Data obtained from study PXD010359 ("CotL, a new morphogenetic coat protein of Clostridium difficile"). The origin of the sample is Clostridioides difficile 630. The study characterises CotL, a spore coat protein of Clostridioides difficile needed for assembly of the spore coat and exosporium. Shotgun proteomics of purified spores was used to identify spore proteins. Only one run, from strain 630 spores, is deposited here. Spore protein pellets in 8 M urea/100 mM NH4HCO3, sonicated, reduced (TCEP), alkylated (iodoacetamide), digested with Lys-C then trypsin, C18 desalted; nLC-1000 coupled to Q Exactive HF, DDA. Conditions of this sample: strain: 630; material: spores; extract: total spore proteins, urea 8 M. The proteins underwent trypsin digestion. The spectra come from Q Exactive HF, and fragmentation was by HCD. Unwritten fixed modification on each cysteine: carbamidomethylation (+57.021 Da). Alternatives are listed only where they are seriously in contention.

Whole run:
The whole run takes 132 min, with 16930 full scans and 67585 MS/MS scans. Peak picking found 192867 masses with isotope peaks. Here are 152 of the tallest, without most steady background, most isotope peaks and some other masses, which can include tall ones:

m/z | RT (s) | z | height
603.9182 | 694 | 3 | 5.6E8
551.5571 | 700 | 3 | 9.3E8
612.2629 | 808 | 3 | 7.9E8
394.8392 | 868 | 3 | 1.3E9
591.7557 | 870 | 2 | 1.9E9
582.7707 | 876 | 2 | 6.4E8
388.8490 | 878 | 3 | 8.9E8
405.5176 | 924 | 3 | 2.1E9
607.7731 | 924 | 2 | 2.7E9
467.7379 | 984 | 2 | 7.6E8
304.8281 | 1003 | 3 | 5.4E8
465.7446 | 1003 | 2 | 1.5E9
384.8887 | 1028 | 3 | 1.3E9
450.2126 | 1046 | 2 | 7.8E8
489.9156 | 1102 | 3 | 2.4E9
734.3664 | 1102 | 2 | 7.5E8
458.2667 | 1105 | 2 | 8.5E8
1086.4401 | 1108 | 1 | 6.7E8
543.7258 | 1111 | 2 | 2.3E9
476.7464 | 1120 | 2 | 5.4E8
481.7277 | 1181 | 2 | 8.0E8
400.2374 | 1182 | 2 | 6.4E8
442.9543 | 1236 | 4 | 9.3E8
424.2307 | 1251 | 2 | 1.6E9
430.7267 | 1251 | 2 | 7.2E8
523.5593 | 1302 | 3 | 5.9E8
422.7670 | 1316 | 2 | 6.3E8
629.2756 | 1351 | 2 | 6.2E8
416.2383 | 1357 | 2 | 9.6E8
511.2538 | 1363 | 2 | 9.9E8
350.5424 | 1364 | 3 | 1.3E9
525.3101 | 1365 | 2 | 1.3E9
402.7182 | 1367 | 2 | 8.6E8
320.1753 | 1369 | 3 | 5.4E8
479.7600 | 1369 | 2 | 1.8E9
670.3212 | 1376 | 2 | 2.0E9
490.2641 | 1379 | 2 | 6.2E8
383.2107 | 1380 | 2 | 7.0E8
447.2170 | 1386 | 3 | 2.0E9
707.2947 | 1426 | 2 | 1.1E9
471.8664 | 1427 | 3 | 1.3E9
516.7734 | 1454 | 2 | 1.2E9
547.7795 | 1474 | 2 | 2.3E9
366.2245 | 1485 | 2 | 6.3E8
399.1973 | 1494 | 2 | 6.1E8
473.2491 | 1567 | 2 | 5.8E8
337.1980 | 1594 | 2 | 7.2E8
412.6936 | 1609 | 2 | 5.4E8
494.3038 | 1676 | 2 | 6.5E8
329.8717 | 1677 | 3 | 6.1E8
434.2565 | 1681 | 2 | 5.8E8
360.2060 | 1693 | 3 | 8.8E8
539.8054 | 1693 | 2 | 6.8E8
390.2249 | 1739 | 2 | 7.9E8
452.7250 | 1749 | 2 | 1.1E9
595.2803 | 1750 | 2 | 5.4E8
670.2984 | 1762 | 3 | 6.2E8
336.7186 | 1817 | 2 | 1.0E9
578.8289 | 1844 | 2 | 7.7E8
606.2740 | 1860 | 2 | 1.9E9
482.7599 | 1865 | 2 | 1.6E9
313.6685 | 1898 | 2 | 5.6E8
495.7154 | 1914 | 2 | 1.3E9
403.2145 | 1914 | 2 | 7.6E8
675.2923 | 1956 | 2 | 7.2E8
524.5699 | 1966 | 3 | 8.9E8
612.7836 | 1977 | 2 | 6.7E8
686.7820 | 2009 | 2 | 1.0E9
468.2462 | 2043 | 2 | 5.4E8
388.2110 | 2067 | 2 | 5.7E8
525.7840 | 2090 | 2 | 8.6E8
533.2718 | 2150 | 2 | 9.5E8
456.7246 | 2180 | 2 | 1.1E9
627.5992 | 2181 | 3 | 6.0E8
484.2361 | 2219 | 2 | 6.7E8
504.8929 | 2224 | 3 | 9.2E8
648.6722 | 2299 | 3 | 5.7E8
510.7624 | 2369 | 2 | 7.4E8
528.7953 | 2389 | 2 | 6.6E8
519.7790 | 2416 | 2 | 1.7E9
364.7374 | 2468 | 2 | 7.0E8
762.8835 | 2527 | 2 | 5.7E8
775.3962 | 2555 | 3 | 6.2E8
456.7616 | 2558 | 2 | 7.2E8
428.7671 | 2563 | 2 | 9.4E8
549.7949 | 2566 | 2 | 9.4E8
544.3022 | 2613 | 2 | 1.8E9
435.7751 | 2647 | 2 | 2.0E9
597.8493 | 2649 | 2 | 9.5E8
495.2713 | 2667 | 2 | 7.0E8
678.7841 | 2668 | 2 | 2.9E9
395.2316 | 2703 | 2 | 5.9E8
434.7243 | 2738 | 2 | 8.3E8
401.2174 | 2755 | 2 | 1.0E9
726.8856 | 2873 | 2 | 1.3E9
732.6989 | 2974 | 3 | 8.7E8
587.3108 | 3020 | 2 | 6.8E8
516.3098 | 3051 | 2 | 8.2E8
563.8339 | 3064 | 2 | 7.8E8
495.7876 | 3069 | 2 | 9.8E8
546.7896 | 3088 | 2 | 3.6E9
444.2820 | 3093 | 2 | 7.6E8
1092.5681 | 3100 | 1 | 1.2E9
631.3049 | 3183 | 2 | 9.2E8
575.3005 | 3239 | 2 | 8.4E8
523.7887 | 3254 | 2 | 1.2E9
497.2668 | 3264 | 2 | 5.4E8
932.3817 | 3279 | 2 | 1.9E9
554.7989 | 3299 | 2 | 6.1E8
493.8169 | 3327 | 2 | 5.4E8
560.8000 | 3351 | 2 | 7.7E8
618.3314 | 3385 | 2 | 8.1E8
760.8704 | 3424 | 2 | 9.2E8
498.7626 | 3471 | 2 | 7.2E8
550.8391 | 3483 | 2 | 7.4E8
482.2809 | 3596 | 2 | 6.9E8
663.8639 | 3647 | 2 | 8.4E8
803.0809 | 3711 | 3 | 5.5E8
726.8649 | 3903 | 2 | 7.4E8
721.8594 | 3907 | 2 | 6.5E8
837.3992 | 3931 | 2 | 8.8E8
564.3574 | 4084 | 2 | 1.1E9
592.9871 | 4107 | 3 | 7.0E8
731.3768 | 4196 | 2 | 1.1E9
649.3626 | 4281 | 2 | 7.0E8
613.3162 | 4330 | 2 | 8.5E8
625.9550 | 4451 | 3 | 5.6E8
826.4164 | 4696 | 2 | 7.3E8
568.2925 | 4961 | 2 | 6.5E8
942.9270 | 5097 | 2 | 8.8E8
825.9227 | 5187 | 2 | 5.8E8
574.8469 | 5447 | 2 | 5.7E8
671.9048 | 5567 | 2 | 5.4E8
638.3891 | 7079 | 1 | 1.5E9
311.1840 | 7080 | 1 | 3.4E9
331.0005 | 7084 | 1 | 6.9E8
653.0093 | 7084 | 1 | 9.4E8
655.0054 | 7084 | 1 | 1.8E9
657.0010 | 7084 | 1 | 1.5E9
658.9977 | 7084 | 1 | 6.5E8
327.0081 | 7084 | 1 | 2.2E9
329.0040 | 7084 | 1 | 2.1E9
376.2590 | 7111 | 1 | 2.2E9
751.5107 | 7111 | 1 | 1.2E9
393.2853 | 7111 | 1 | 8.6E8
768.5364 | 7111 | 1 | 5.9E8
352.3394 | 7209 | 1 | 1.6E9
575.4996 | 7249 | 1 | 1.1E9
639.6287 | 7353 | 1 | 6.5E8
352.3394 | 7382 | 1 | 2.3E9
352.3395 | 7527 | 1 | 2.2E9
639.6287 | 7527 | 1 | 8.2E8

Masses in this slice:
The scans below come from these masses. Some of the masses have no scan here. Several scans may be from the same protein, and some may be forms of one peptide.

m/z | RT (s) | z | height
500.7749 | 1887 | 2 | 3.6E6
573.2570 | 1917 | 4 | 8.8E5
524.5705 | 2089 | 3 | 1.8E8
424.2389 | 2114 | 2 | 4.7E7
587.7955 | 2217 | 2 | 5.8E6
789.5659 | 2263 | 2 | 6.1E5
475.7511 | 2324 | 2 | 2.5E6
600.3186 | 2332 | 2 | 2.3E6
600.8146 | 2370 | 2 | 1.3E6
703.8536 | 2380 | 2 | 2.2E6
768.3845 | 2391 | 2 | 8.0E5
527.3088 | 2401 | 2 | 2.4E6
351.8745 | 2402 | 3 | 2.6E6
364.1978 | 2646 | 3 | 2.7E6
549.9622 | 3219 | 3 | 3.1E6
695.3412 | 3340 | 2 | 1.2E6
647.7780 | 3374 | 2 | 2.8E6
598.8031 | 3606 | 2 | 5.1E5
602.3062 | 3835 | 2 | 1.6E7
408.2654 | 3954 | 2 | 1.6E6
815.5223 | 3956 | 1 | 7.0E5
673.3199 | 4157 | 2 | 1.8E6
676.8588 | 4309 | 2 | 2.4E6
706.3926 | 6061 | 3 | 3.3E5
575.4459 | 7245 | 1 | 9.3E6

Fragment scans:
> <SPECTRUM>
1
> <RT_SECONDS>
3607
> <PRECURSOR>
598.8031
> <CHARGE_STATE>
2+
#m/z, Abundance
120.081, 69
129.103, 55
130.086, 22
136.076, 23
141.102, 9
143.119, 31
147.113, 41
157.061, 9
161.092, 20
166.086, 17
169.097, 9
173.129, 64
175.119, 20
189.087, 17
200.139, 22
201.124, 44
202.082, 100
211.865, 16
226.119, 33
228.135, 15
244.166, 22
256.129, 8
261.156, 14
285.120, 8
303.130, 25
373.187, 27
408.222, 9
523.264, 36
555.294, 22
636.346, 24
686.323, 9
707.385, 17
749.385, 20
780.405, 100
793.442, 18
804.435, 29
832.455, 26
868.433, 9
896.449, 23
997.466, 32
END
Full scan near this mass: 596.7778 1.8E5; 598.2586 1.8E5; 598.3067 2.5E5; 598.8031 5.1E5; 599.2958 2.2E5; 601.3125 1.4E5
Fragment matches: 120.081 -> immonium F | 129.103 -> y_1-H2O | 130.086 -> y_1-NH3 | 147.113 -> y_1 | 202.082 -> b_2 | 555.294 -> y_9++ | 749.385 -> y_6 | 832.455 -> y_7-CH4SO | 896.449 -> y_7
Suggested sequence: SNVFM(+15.99)DNILK, probability 99%

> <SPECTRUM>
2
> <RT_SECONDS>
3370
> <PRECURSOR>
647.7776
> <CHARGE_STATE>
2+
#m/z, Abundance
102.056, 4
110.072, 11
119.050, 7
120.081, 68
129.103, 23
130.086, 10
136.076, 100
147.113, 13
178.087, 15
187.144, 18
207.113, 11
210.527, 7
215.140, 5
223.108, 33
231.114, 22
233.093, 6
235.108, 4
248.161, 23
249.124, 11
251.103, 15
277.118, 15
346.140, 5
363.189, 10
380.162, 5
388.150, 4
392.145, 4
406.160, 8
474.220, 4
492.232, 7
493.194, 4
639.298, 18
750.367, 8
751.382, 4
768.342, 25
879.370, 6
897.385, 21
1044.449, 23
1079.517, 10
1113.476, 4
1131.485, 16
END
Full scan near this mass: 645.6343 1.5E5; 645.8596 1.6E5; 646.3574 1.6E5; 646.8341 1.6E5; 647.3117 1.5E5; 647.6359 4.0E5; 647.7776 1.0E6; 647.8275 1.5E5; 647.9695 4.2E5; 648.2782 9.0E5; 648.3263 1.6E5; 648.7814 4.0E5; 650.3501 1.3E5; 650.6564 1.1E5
Fragment matches: 102.056 -> immonium E | 120.081 -> immonium F | 129.103 -> y_1-H2O | 130.086 -> y_1-NH3 | 136.076 -> immonium Y | 147.113 -> y_1 | 207.113 -> SF-CO internal | 223.108 -> a_2 | 233.093 -> b_2-H2O | 235.108 -> SF internal | 248.161 -> y_2 | 249.124 -> FE-CO internal | 251.103 -> b_2 | 277.118 -> FE internal | 363.189 -> y_3 | 380.162 -> b_3-H2O | 388.150 -> FEE-H2O internal | 392.145 -> FED internal | 406.160 -> FEE internal | 474.220 -> y_4-H2O | 492.232 -> y_4 | 493.194 -> SFEE internal | 639.298 -> y_5 | 768.342 -> y_6 | 879.370 -> y_7-H2O | 897.385 -> y_7 | 1044.449 -> y_8 | 1113.476 -> y_9-H2O | 1131.485 -> y_9
Suggested sequence: YSFEEFEDTK, probability 99%

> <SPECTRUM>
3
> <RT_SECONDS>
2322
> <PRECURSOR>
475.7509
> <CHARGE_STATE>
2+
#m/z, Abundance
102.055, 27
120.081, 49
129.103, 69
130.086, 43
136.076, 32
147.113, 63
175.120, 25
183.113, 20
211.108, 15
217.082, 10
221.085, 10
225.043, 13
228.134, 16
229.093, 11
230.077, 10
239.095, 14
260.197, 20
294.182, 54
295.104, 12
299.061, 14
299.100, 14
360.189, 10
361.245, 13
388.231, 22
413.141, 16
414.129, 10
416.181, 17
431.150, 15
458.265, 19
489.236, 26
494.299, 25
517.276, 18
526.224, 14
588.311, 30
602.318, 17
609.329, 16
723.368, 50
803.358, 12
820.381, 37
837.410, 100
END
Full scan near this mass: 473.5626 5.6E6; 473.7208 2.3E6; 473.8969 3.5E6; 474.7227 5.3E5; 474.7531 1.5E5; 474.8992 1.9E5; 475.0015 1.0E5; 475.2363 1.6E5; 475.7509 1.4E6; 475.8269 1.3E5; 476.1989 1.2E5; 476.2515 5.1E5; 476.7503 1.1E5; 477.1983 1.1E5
Fragment matches: 120.081 -> immonium F | 129.103 -> y_1-H2O | 130.086 -> y_1-NH3 | 147.113 -> y_1 | 211.108 -> b_2-NH3 | 228.134 -> b_2 | 229.093 -> NN internal | 230.077 -> ND internal | 294.182 -> y_2 | 431.150 -> NNDS internal | 494.299 -> y_4 | 526.224 -> b_5-H2O | 609.329 -> y_5 | 723.368 -> y_6 | 820.381 -> y_7-NH3 | 837.410 -> y_7
Suggested sequence: INNDSIFK, probability 99%

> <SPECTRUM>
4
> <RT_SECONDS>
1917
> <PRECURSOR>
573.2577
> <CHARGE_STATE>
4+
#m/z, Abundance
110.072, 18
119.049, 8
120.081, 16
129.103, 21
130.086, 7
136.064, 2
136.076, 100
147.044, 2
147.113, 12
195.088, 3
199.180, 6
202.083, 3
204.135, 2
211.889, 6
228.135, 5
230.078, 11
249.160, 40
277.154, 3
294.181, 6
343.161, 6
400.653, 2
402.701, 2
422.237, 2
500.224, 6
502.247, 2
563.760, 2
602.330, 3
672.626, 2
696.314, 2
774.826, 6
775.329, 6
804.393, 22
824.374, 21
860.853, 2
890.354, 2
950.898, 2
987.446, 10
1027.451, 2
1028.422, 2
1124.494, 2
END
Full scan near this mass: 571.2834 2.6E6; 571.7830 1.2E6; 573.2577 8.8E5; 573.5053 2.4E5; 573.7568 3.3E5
Fragment matches: 110.072 -> immonium H | 120.081 -> immonium F | 129.103 -> y_1-H2O | 130.086 -> y_1-NH3 | 136.076 -> immonium Y | 147.113 -> y_1 | 195.088 -> HG internal | 228.135 -> IN internal | 249.160 -> a_2 | 277.154 -> b_2 | 294.181 -> y_2 | 422.237 -> y_3 | 696.314 -> y_5 | 774.826 -> y_13++ | 775.329 -> y_13++ isotope | 824.374 -> y_7 | 950.898 -> y_16++ | 987.446 -> y_8 | 1124.494 -> y_9
Suggested sequence: YIINTHGHDDHYGACNQFK, probability 99%

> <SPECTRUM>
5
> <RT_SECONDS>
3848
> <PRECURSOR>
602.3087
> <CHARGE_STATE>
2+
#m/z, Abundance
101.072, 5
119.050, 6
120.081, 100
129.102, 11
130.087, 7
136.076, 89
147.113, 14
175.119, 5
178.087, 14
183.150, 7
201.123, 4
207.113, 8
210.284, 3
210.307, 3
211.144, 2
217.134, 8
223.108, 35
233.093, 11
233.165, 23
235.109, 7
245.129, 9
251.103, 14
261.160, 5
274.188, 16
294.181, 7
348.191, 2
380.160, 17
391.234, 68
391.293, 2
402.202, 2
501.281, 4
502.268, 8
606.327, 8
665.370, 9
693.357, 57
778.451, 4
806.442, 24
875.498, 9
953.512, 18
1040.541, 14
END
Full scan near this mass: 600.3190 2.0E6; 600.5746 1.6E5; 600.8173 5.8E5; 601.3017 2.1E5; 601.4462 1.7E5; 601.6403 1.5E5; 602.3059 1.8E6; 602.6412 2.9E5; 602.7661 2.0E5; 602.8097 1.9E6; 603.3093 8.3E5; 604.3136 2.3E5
Fragment matches: 101.072 -> immonium Q | 120.081 -> immonium F | 129.102 -> y_1-H2O | 130.087 -> y_1-NH3 | 136.076 -> immonium Y | 147.113 -> y_1 | 201.123 -> IS internal | 207.113 -> SF-CO internal | 217.134 -> PF-CO internal | 223.108 -> a_2 | 233.093 -> b_2-H2O | 233.165 -> FI-CO internal | 235.109 -> SF internal | 245.129 -> PF internal | 251.103 -> b_2 | 261.160 -> FI internal | 294.181 -> y_2 | 348.191 -> SFI internal | 380.160 -> b_3-H2O | 391.234 -> y_3 | 501.281 -> y_4-H2O | 502.268 -> y_4-NH3 | 606.327 -> y_5 | 693.357 -> y_6 | 806.442 -> y_7 | 953.512 -> y_8 | 1040.541 -> y_9
Suggested sequence: YSFISSQPFK, probability 99%

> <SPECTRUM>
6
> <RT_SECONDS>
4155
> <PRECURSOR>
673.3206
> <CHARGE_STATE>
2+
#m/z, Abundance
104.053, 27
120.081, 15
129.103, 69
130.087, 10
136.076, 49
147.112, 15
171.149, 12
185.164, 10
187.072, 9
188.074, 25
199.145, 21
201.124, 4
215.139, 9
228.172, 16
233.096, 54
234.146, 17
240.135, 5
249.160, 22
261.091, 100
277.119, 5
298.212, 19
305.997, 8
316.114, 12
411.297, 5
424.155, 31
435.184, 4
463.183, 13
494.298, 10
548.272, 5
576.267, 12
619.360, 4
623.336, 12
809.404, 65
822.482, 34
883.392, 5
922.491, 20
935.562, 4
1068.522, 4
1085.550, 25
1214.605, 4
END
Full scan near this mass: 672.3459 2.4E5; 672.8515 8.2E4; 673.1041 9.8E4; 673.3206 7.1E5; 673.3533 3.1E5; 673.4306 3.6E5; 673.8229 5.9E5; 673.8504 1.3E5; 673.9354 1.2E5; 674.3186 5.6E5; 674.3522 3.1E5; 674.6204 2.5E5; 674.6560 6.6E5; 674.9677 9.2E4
Fragment matches: 104.053 -> immonium M | 120.081 -> immonium F | 129.103 -> y_1-H2O | 130.087 -> y_1-NH3 | 136.076 -> immonium Y | 147.112 -> y_1 | 187.072 -> GE internal | 201.124 -> IS internal | 233.096 -> a_2 | 234.146 -> y_2 | 261.091 -> b_2 | 277.119 -> EF internal | 316.114 -> GEE internal | 424.155 -> b_3 | 463.183 -> GEEF internal | 494.298 -> y_4 | 623.336 -> y_5 | 809.404 -> y_7 | 922.491 -> y_8 | 1068.522 -> y_9-NH3 | 1085.550 -> y_9 | 1214.605 -> y_10
Suggested sequence: MEYIGEEFISK, probability 99%

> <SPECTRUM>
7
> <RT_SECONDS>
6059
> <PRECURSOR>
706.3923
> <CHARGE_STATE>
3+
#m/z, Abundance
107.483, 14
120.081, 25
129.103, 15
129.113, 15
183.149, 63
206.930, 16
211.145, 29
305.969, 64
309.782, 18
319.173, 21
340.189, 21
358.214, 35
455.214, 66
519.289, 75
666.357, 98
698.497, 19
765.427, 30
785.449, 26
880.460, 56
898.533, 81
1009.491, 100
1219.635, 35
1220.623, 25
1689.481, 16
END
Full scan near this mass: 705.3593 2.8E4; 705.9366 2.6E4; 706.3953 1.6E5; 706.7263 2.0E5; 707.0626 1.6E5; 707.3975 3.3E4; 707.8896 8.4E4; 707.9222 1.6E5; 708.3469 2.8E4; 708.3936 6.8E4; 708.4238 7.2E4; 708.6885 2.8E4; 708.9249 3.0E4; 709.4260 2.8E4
Fragment matches: no ion series assigned
Suggested sequence: no peptide assigned

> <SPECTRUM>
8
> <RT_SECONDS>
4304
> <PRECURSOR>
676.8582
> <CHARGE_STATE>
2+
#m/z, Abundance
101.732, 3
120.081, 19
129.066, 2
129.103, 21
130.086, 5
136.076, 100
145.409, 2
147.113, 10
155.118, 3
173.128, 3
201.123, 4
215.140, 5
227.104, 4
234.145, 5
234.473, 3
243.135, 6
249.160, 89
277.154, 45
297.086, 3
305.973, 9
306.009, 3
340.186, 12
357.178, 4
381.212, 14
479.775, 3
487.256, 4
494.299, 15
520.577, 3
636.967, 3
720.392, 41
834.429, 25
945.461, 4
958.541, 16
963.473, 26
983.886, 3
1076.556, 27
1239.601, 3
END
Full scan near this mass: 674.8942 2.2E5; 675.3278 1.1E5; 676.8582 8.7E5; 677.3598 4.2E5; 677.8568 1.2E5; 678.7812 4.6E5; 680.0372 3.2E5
Fragment matches: 120.081 -> immonium F | 129.103 -> y_1-H2O | 130.086 -> y_1-NH3 | 136.076 -> immonium Y | 147.113 -> y_1 | 215.140 -> IE-CO internal | 227.104 -> PE internal | 234.145 -> y_2 | 243.135 -> IE internal | 249.160 -> a_2 | 277.154 -> b_2 | 340.186 -> PEL internal | 357.178 -> IEN internal | 381.212 -> y_3 | 487.256 -> PELF internal | 494.299 -> y_4 | 720.392 -> y_6 | 834.429 -> y_7 | 945.461 -> y_8-H2O | 963.473 -> y_8 | 1076.556 -> y_9
Suggested sequence: LYIENPELFSK, probability 99%

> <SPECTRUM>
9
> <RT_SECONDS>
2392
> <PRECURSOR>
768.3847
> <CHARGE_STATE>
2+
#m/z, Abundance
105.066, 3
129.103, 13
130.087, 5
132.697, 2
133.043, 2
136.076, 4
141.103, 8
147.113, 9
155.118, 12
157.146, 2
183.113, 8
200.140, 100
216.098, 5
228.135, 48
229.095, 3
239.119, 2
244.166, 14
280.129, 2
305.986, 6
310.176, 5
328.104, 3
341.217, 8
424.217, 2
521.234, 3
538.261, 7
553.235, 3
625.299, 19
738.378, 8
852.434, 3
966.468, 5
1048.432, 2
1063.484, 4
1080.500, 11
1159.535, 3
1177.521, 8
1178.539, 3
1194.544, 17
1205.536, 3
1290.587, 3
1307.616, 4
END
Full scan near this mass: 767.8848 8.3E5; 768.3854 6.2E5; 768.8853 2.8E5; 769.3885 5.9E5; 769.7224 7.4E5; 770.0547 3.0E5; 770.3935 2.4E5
Fragment matches: 129.103 -> y_1-H2O | 130.087 -> y_1-NH3 | 136.076 -> immonium Y | 147.113 -> y_1 | 200.140 -> a_2 | 228.135 -> b_2 | 229.095 -> NN internal | 310.176 -> y_2 | 341.217 -> b_3 | 424.217 -> y_3 | 521.234 -> y_4-NH3 | 538.261 -> y_4 | 625.299 -> y_5 | 738.378 -> y_6 | 852.434 -> y_7 | 966.468 -> y_8 | 1063.484 -> y_9-NH3 | 1080.500 -> y_9 | 1177.521 -> y_10-NH3 | 1194.544 -> y_10 | 1290.587 -> y_11-NH3 | 1307.616 -> y_11
Suggested sequence: NIINNNNLSNNYK at M+1, probability 99%

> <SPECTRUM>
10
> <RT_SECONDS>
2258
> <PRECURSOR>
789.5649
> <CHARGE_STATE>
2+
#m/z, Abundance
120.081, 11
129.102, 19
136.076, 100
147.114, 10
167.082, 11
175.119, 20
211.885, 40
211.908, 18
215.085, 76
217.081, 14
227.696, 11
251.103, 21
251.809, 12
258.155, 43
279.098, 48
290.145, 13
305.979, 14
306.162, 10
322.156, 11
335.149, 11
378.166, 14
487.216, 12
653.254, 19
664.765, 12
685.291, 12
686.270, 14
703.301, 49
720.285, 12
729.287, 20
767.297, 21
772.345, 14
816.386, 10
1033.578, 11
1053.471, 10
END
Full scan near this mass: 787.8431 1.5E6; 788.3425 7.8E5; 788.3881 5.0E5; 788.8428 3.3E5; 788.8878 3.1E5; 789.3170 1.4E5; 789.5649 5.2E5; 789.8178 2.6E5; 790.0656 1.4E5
Fragment matches: no ion series assigned
Suggested sequence: no peptide assigned

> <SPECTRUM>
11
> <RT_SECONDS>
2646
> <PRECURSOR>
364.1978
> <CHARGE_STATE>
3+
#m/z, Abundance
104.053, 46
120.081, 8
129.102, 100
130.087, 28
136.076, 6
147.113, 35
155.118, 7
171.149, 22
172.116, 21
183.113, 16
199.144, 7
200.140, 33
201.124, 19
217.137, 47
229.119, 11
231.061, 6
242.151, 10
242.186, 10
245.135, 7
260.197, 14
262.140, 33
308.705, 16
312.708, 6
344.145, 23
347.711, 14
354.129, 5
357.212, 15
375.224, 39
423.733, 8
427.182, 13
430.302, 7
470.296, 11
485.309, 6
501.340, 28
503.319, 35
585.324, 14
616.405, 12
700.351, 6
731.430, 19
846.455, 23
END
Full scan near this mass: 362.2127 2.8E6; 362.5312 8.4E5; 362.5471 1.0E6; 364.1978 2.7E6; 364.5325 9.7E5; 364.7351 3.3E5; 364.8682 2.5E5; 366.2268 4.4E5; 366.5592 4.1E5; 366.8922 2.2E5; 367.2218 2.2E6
Fragment matches: 104.053 -> immonium M | 129.102 -> y_1-H2O | 130.087 -> y_1-NH3 | 147.113 -> y_1 | 201.124 -> LD-CO internal | 217.137 -> a_2 | 229.119 -> LD internal | 231.061 -> DD internal | 242.186 -> IK internal | 245.135 -> b_2 | 262.140 -> y_2 | 308.705 -> y_5++ | 344.145 -> LDD internal | 357.212 -> y_3-H2O | 375.224 -> y_3 | 423.733 -> y_7++ | 470.296 -> DIKI internal | 485.309 -> y_4-H2O | 503.319 -> y_4 | 616.405 -> y_5 | 731.430 -> y_6 | 846.455 -> y_7
Suggested sequence: MLDDIKIDK, probability 99%

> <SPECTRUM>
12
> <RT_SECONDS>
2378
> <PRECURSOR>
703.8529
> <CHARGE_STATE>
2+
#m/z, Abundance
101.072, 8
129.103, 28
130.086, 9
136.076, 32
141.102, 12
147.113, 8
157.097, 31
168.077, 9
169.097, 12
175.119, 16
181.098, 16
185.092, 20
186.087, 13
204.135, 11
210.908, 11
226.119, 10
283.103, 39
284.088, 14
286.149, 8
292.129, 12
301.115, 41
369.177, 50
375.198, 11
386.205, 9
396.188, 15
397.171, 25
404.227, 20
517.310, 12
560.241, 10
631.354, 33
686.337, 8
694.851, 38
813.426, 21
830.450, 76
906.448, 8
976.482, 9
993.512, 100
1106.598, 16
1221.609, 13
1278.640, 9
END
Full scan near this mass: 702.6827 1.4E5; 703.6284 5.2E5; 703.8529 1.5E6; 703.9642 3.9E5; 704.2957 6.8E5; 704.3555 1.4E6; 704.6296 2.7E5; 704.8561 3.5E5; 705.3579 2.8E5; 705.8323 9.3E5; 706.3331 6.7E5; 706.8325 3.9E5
Fragment matches: 101.072 -> a_1 | 136.076 -> immonium Y | 168.077 -> b_2-H2O | 175.119 -> y_1 | 186.087 -> b_2 | 283.103 -> b_3-H2O | 284.088 -> b_3-NH3 | 286.149 -> y_2-NH3 | 292.129 -> YQ internal | 301.115 -> b_3 | 396.188 -> b_4-H2O | 397.171 -> b_4-NH3 | 404.227 -> y_3 | 517.310 -> y_4 | 560.241 -> b_5-NH3 | 631.354 -> y_5 | 694.851 -> precursor-H2O++ | 813.426 -> y_7-NH3 | 830.450 -> y_7 | 976.482 -> y_8-NH3 | 993.512 -> y_8 | 1106.598 -> y_9 | 1278.640 -> y_11
Suggested sequence: QGDIYQANLTQR, probability 99%

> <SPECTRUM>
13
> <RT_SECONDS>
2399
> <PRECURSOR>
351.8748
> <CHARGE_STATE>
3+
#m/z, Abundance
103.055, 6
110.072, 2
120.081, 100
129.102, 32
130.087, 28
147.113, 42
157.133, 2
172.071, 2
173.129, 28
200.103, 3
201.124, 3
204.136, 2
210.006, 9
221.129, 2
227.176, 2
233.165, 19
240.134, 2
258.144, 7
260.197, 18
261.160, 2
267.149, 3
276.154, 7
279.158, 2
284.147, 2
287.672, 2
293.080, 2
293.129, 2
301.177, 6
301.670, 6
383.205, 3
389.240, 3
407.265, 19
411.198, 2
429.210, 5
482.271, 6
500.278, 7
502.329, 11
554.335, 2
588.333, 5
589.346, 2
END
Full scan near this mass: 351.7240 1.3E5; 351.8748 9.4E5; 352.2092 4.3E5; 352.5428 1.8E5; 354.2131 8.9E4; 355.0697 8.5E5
Fragment matches: 120.081 -> immonium F | 129.102 -> y_1-H2O | 130.087 -> y_1-NH3 | 147.113 -> y_1 | 172.071 -> GN internal | 204.136 -> y_3++ | 233.165 -> FI-CO internal | 260.197 -> y_2 | 261.160 -> FI internal | 276.154 -> y_7+++ | 407.265 -> y_3 | 482.271 -> b_5-H2O | 500.278 -> b_5 | 554.335 -> y_4
Suggested sequence: VKGNTFFIK, probability 95%

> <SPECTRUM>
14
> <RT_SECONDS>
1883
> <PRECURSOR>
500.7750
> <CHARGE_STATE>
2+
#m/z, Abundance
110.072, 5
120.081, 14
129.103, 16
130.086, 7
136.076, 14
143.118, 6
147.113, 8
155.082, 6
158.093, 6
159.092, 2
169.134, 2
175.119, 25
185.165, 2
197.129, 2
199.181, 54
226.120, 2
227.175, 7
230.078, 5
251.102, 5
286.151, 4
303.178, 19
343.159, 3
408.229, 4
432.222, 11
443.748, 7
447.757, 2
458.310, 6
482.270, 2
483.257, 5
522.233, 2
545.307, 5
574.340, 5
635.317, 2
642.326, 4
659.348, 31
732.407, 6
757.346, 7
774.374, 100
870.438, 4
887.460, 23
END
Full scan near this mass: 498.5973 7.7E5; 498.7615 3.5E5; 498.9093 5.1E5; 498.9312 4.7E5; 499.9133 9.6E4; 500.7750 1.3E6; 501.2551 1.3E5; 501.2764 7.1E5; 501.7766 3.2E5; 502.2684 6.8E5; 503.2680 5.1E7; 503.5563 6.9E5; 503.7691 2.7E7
Fragment matches: 158.093 -> y_1-NH3 | 175.119 -> y_1 | 199.181 -> a_2 | 227.175 -> b_2 | 230.078 -> DN internal | 286.151 -> y_2-NH3 | 303.178 -> y_2 | 343.159 -> IDN internal | 432.222 -> y_3 | 545.307 -> y_4 | 642.326 -> y_5-NH3 | 659.348 -> y_5 | 757.346 -> y_6-NH3 | 774.374 -> y_6 | 870.438 -> y_7-NH3 | 887.460 -> y_7
Suggested sequence: IIDNIEQR, probability 99%

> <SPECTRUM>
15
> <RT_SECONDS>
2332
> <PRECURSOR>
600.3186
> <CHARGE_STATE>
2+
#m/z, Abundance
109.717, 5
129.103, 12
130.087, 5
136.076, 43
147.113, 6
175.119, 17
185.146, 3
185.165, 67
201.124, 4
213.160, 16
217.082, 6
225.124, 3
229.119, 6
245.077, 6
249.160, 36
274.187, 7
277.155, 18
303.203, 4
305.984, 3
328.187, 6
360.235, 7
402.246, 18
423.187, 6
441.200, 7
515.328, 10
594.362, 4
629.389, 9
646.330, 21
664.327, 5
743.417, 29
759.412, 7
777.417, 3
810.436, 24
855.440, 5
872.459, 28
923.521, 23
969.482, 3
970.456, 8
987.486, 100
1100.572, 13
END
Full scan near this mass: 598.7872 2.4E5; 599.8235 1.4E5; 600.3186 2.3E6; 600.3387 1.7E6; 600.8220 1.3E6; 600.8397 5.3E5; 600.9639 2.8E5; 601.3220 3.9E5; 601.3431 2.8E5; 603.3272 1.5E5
Fragment matches: 175.119 -> y_1 | 185.165 -> a_2 | 201.124 -> LD-CO internal | 213.160 -> b_2 | 217.082 -> DE-CO internal | 229.119 -> LD internal | 245.077 -> DE internal | 274.187 -> y_2 | 328.187 -> b_3 | 402.246 -> y_3 | 515.328 -> y_4 | 743.417 -> y_6 | 855.440 -> y_7-NH3 | 872.459 -> y_7 | 969.482 -> y_8-H2O | 970.456 -> y_8-NH3 | 987.486 -> y_8 | 1100.572 -> y_9
Suggested sequence: VLDENNIQVR, probability 90%
Likely interfering peptide: YLISEYKGVK [z=2] - 147.113 -> y_1 | 277.155 -> b_2 | 303.203 -> y_3 | 594.362 -> y_5 | 810.436 -> y_7 | 923.521 -> y_8

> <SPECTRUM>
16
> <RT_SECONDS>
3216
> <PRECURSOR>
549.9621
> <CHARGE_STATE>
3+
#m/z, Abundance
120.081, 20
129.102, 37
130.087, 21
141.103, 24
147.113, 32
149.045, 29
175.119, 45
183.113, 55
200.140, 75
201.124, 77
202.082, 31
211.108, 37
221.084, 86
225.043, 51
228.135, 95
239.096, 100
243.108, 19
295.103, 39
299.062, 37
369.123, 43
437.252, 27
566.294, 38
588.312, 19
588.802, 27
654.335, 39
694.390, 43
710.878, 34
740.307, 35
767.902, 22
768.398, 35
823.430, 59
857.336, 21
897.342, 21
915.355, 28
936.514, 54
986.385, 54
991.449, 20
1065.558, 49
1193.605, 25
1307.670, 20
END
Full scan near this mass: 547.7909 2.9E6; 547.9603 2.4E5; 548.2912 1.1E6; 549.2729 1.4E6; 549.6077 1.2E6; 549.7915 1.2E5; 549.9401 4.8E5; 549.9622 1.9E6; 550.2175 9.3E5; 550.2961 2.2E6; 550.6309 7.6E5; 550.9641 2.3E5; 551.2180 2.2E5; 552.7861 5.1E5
Fragment matches: 175.119 -> y_1 | 200.140 -> a_2 | 211.108 -> b_2-NH3 | 228.135 -> b_2 | 243.108 -> NQ internal | 437.252 -> y_3 | 566.294 -> y_4 | 588.312 -> y_9-H2O++ | 588.802 -> y_9-NH3++ | 654.335 -> y_10++ | 694.390 -> y_5 | 710.878 -> y_11++ | 767.902 -> y_12++ | 768.398 -> y_12++ isotope | 823.430 -> y_6 | 936.514 -> y_7 | 1065.558 -> y_8 | 1193.605 -> y_9 | 1307.670 -> y_10
Suggested sequence: ININQEIEKEYVR, probability 99%

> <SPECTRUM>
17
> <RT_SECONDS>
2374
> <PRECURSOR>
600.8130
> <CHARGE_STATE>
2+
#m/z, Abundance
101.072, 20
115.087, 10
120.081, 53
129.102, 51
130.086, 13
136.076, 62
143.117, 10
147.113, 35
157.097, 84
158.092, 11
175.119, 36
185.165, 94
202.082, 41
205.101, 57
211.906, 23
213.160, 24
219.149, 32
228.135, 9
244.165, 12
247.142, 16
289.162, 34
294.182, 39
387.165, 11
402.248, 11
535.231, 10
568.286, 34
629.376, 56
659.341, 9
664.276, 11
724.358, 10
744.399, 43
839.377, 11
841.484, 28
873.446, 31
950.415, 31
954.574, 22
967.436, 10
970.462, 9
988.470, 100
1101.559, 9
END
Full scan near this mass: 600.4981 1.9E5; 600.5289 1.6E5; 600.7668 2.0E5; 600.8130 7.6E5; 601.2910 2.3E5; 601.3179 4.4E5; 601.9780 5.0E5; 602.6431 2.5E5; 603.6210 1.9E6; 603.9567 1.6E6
Relative to scan 15, the neutral mass is about 0.99 Da heavier. The peaks in common include that scan's b_2, y_1 and y_3. Shifted by that mass: that scan's y_6 to 744.399, y_7 to 873.446, y_8 to 988.470, y_9 to 1101.559.
Fragment matches: 101.072 -> immonium Q | 158.092 -> y_1-NH3 | 175.119 -> y_1 | 185.165 -> a_2 | 213.160 -> b_2 | 402.248 -> y_3 | 629.376 -> y_5 | 744.399 -> y_6 | 873.446 -> y_7 | 970.462 -> y_8-H2O | 988.470 -> y_8 | 1101.559 -> y_9
Suggested sequence: VLDEN(+0.98)NIQVR, probability 98%

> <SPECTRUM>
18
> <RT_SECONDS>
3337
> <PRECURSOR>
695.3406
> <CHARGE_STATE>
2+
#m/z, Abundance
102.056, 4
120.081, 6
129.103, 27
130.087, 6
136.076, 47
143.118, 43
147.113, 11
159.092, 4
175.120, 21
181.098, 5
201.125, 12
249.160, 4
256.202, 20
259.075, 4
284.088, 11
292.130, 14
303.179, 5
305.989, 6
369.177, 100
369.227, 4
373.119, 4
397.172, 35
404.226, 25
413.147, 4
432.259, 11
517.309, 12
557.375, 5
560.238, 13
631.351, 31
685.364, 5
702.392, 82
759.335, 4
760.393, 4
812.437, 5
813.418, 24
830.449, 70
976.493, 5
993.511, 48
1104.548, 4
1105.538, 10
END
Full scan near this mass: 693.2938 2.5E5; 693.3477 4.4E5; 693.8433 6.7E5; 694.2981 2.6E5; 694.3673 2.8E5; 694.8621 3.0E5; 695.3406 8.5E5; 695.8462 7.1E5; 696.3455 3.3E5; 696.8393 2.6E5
Against scan 12, the neutral mass is about 17.02 Da lighter. Recurring here: scan 12's y_1, y_3, y_4, y_5, y_7 and y_8. Shifted by that mass: that scan's b_3 to 284.088.
Fragment matches: 136.076 -> immonium Y | 175.120 -> y_1 | 284.088 -> b_3 | 292.130 -> YQ internal | 303.179 -> y_2 | 369.177 -> a_4 | 397.172 -> b_4 | 404.226 -> y_3 | 517.309 -> y_4 | 560.238 -> b_5 | 631.351 -> y_5 | 685.364 -> y_6-NH3 | 702.392 -> y_6 | 759.335 -> b_7 | 812.437 -> y_7-H2O | 813.418 -> y_7-NH3 | 830.449 -> y_7 | 976.493 -> y_8-NH3 | 993.511 -> y_8
Suggested sequence: (-17.03)-QGDIYQANLTQR, probability 99%

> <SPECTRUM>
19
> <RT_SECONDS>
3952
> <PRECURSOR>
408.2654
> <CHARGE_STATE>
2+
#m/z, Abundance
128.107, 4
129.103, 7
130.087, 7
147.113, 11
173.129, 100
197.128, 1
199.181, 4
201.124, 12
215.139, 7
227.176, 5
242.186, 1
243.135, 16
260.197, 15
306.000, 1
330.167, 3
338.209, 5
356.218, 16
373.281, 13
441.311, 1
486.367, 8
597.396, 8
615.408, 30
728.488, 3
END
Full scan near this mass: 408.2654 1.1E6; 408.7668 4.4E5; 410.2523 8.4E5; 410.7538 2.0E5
Fragment matches: 129.103 -> y_1-H2O | 130.087 -> y_1-NH3 | 147.113 -> y_1 | 173.129 -> a_2 | 199.181 -> IL-CO internal | 201.124 -> b_2 | 215.139 -> LE-CO internal | 227.176 -> IL internal | 242.186 -> y_2-H2O | 243.135 -> LE internal | 260.197 -> y_2 | 330.167 -> b_3 | 338.209 -> LEI-H2O internal | 356.218 -> LEI internal | 373.281 -> y_3 | 486.367 -> y_4 | 597.396 -> y_5-H2O | 615.408 -> y_5 | 728.488 -> y_6
Suggested sequence: SLEILLK, probability 95%

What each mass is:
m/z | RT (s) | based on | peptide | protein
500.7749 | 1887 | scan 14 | IIDNIEQR | pabB
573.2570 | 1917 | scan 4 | YIINTHGHDDHYGACNQFK | Beta-lactamase-like protein (Q18D83)
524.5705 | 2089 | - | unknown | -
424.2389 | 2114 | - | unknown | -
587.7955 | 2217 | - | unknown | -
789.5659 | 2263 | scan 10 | unknown | -
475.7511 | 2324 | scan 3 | INNDSIFK | Cell division GTPase (Q188G4)
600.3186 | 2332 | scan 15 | VLDENNIQVR | Beta-lactamase-like protein (Q18D83)
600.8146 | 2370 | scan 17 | VLDEN(+0.98)NIQVR | Beta-lactamase-like protein (Q18D83)
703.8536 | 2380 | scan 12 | QGDIYQANLTQR | pabB
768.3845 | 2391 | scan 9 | NIINNNNLSNNYK at M+1 | Beta-lactamase-like protein (Q18D83)
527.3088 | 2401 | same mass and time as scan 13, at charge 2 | VKGNTFFIK | Beta-lactamase-like protein (Q18D83)
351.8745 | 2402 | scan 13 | VKGNTFFIK | Beta-lactamase-like protein (Q18D83)
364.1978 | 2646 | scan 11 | MLDDIKIDK | Beta-lactamase-like protein (Q18D83)
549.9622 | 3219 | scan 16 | ININQEIEKEYVR | Cell division GTPase (Q188G4)
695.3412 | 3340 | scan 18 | (-17.03)-QGDIYQANLTQR | pabB
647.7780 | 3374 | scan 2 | YSFEEFEDTK | Cell division GTPase (Q188G4)
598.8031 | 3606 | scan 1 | SNVFM(+15.99)DNILK | Beta-lactamase-like protein (Q18D83)
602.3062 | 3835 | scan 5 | YSFISSQPFK | pabB
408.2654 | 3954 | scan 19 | SLEILLK | Beta-lactamase-like protein (Q18D83)
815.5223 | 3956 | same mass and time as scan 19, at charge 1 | SLEILLK | Beta-lactamase-like protein (Q18D83)
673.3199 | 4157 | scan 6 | MEYIGEEFISK | Cell division GTPase (Q188G4)
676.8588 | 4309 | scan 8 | LYIENPELFSK | Beta-lactamase-like protein (Q18D83)
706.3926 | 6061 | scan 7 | unknown | -
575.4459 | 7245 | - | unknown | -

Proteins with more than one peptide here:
- Scans 1, 4, 8, 9, 11, 13, 15, 17 and 19: 8 peptides of Beta-lactamase-like protein (CD630_03440, Q18D83). These scans cover residues 6-14, 47-75, 91-101, 108-117, 120-128 and 246-265 of its 303 residues.
- Scans 2, 3, 6 and 16: 4 peptides of Cell division GTPase (CD630_20950, Q188G4). These scans cover residues 37-49, 109-116, 153-162 and 175-185 of its 240 residues.
- Scans 5, 12, 14 and 18: 3 peptides of aminodeoxychorismate synthase (pabB, Q18BW5). These scans cover residues 42-51, 148-155 and 201-212 of its 452 residues.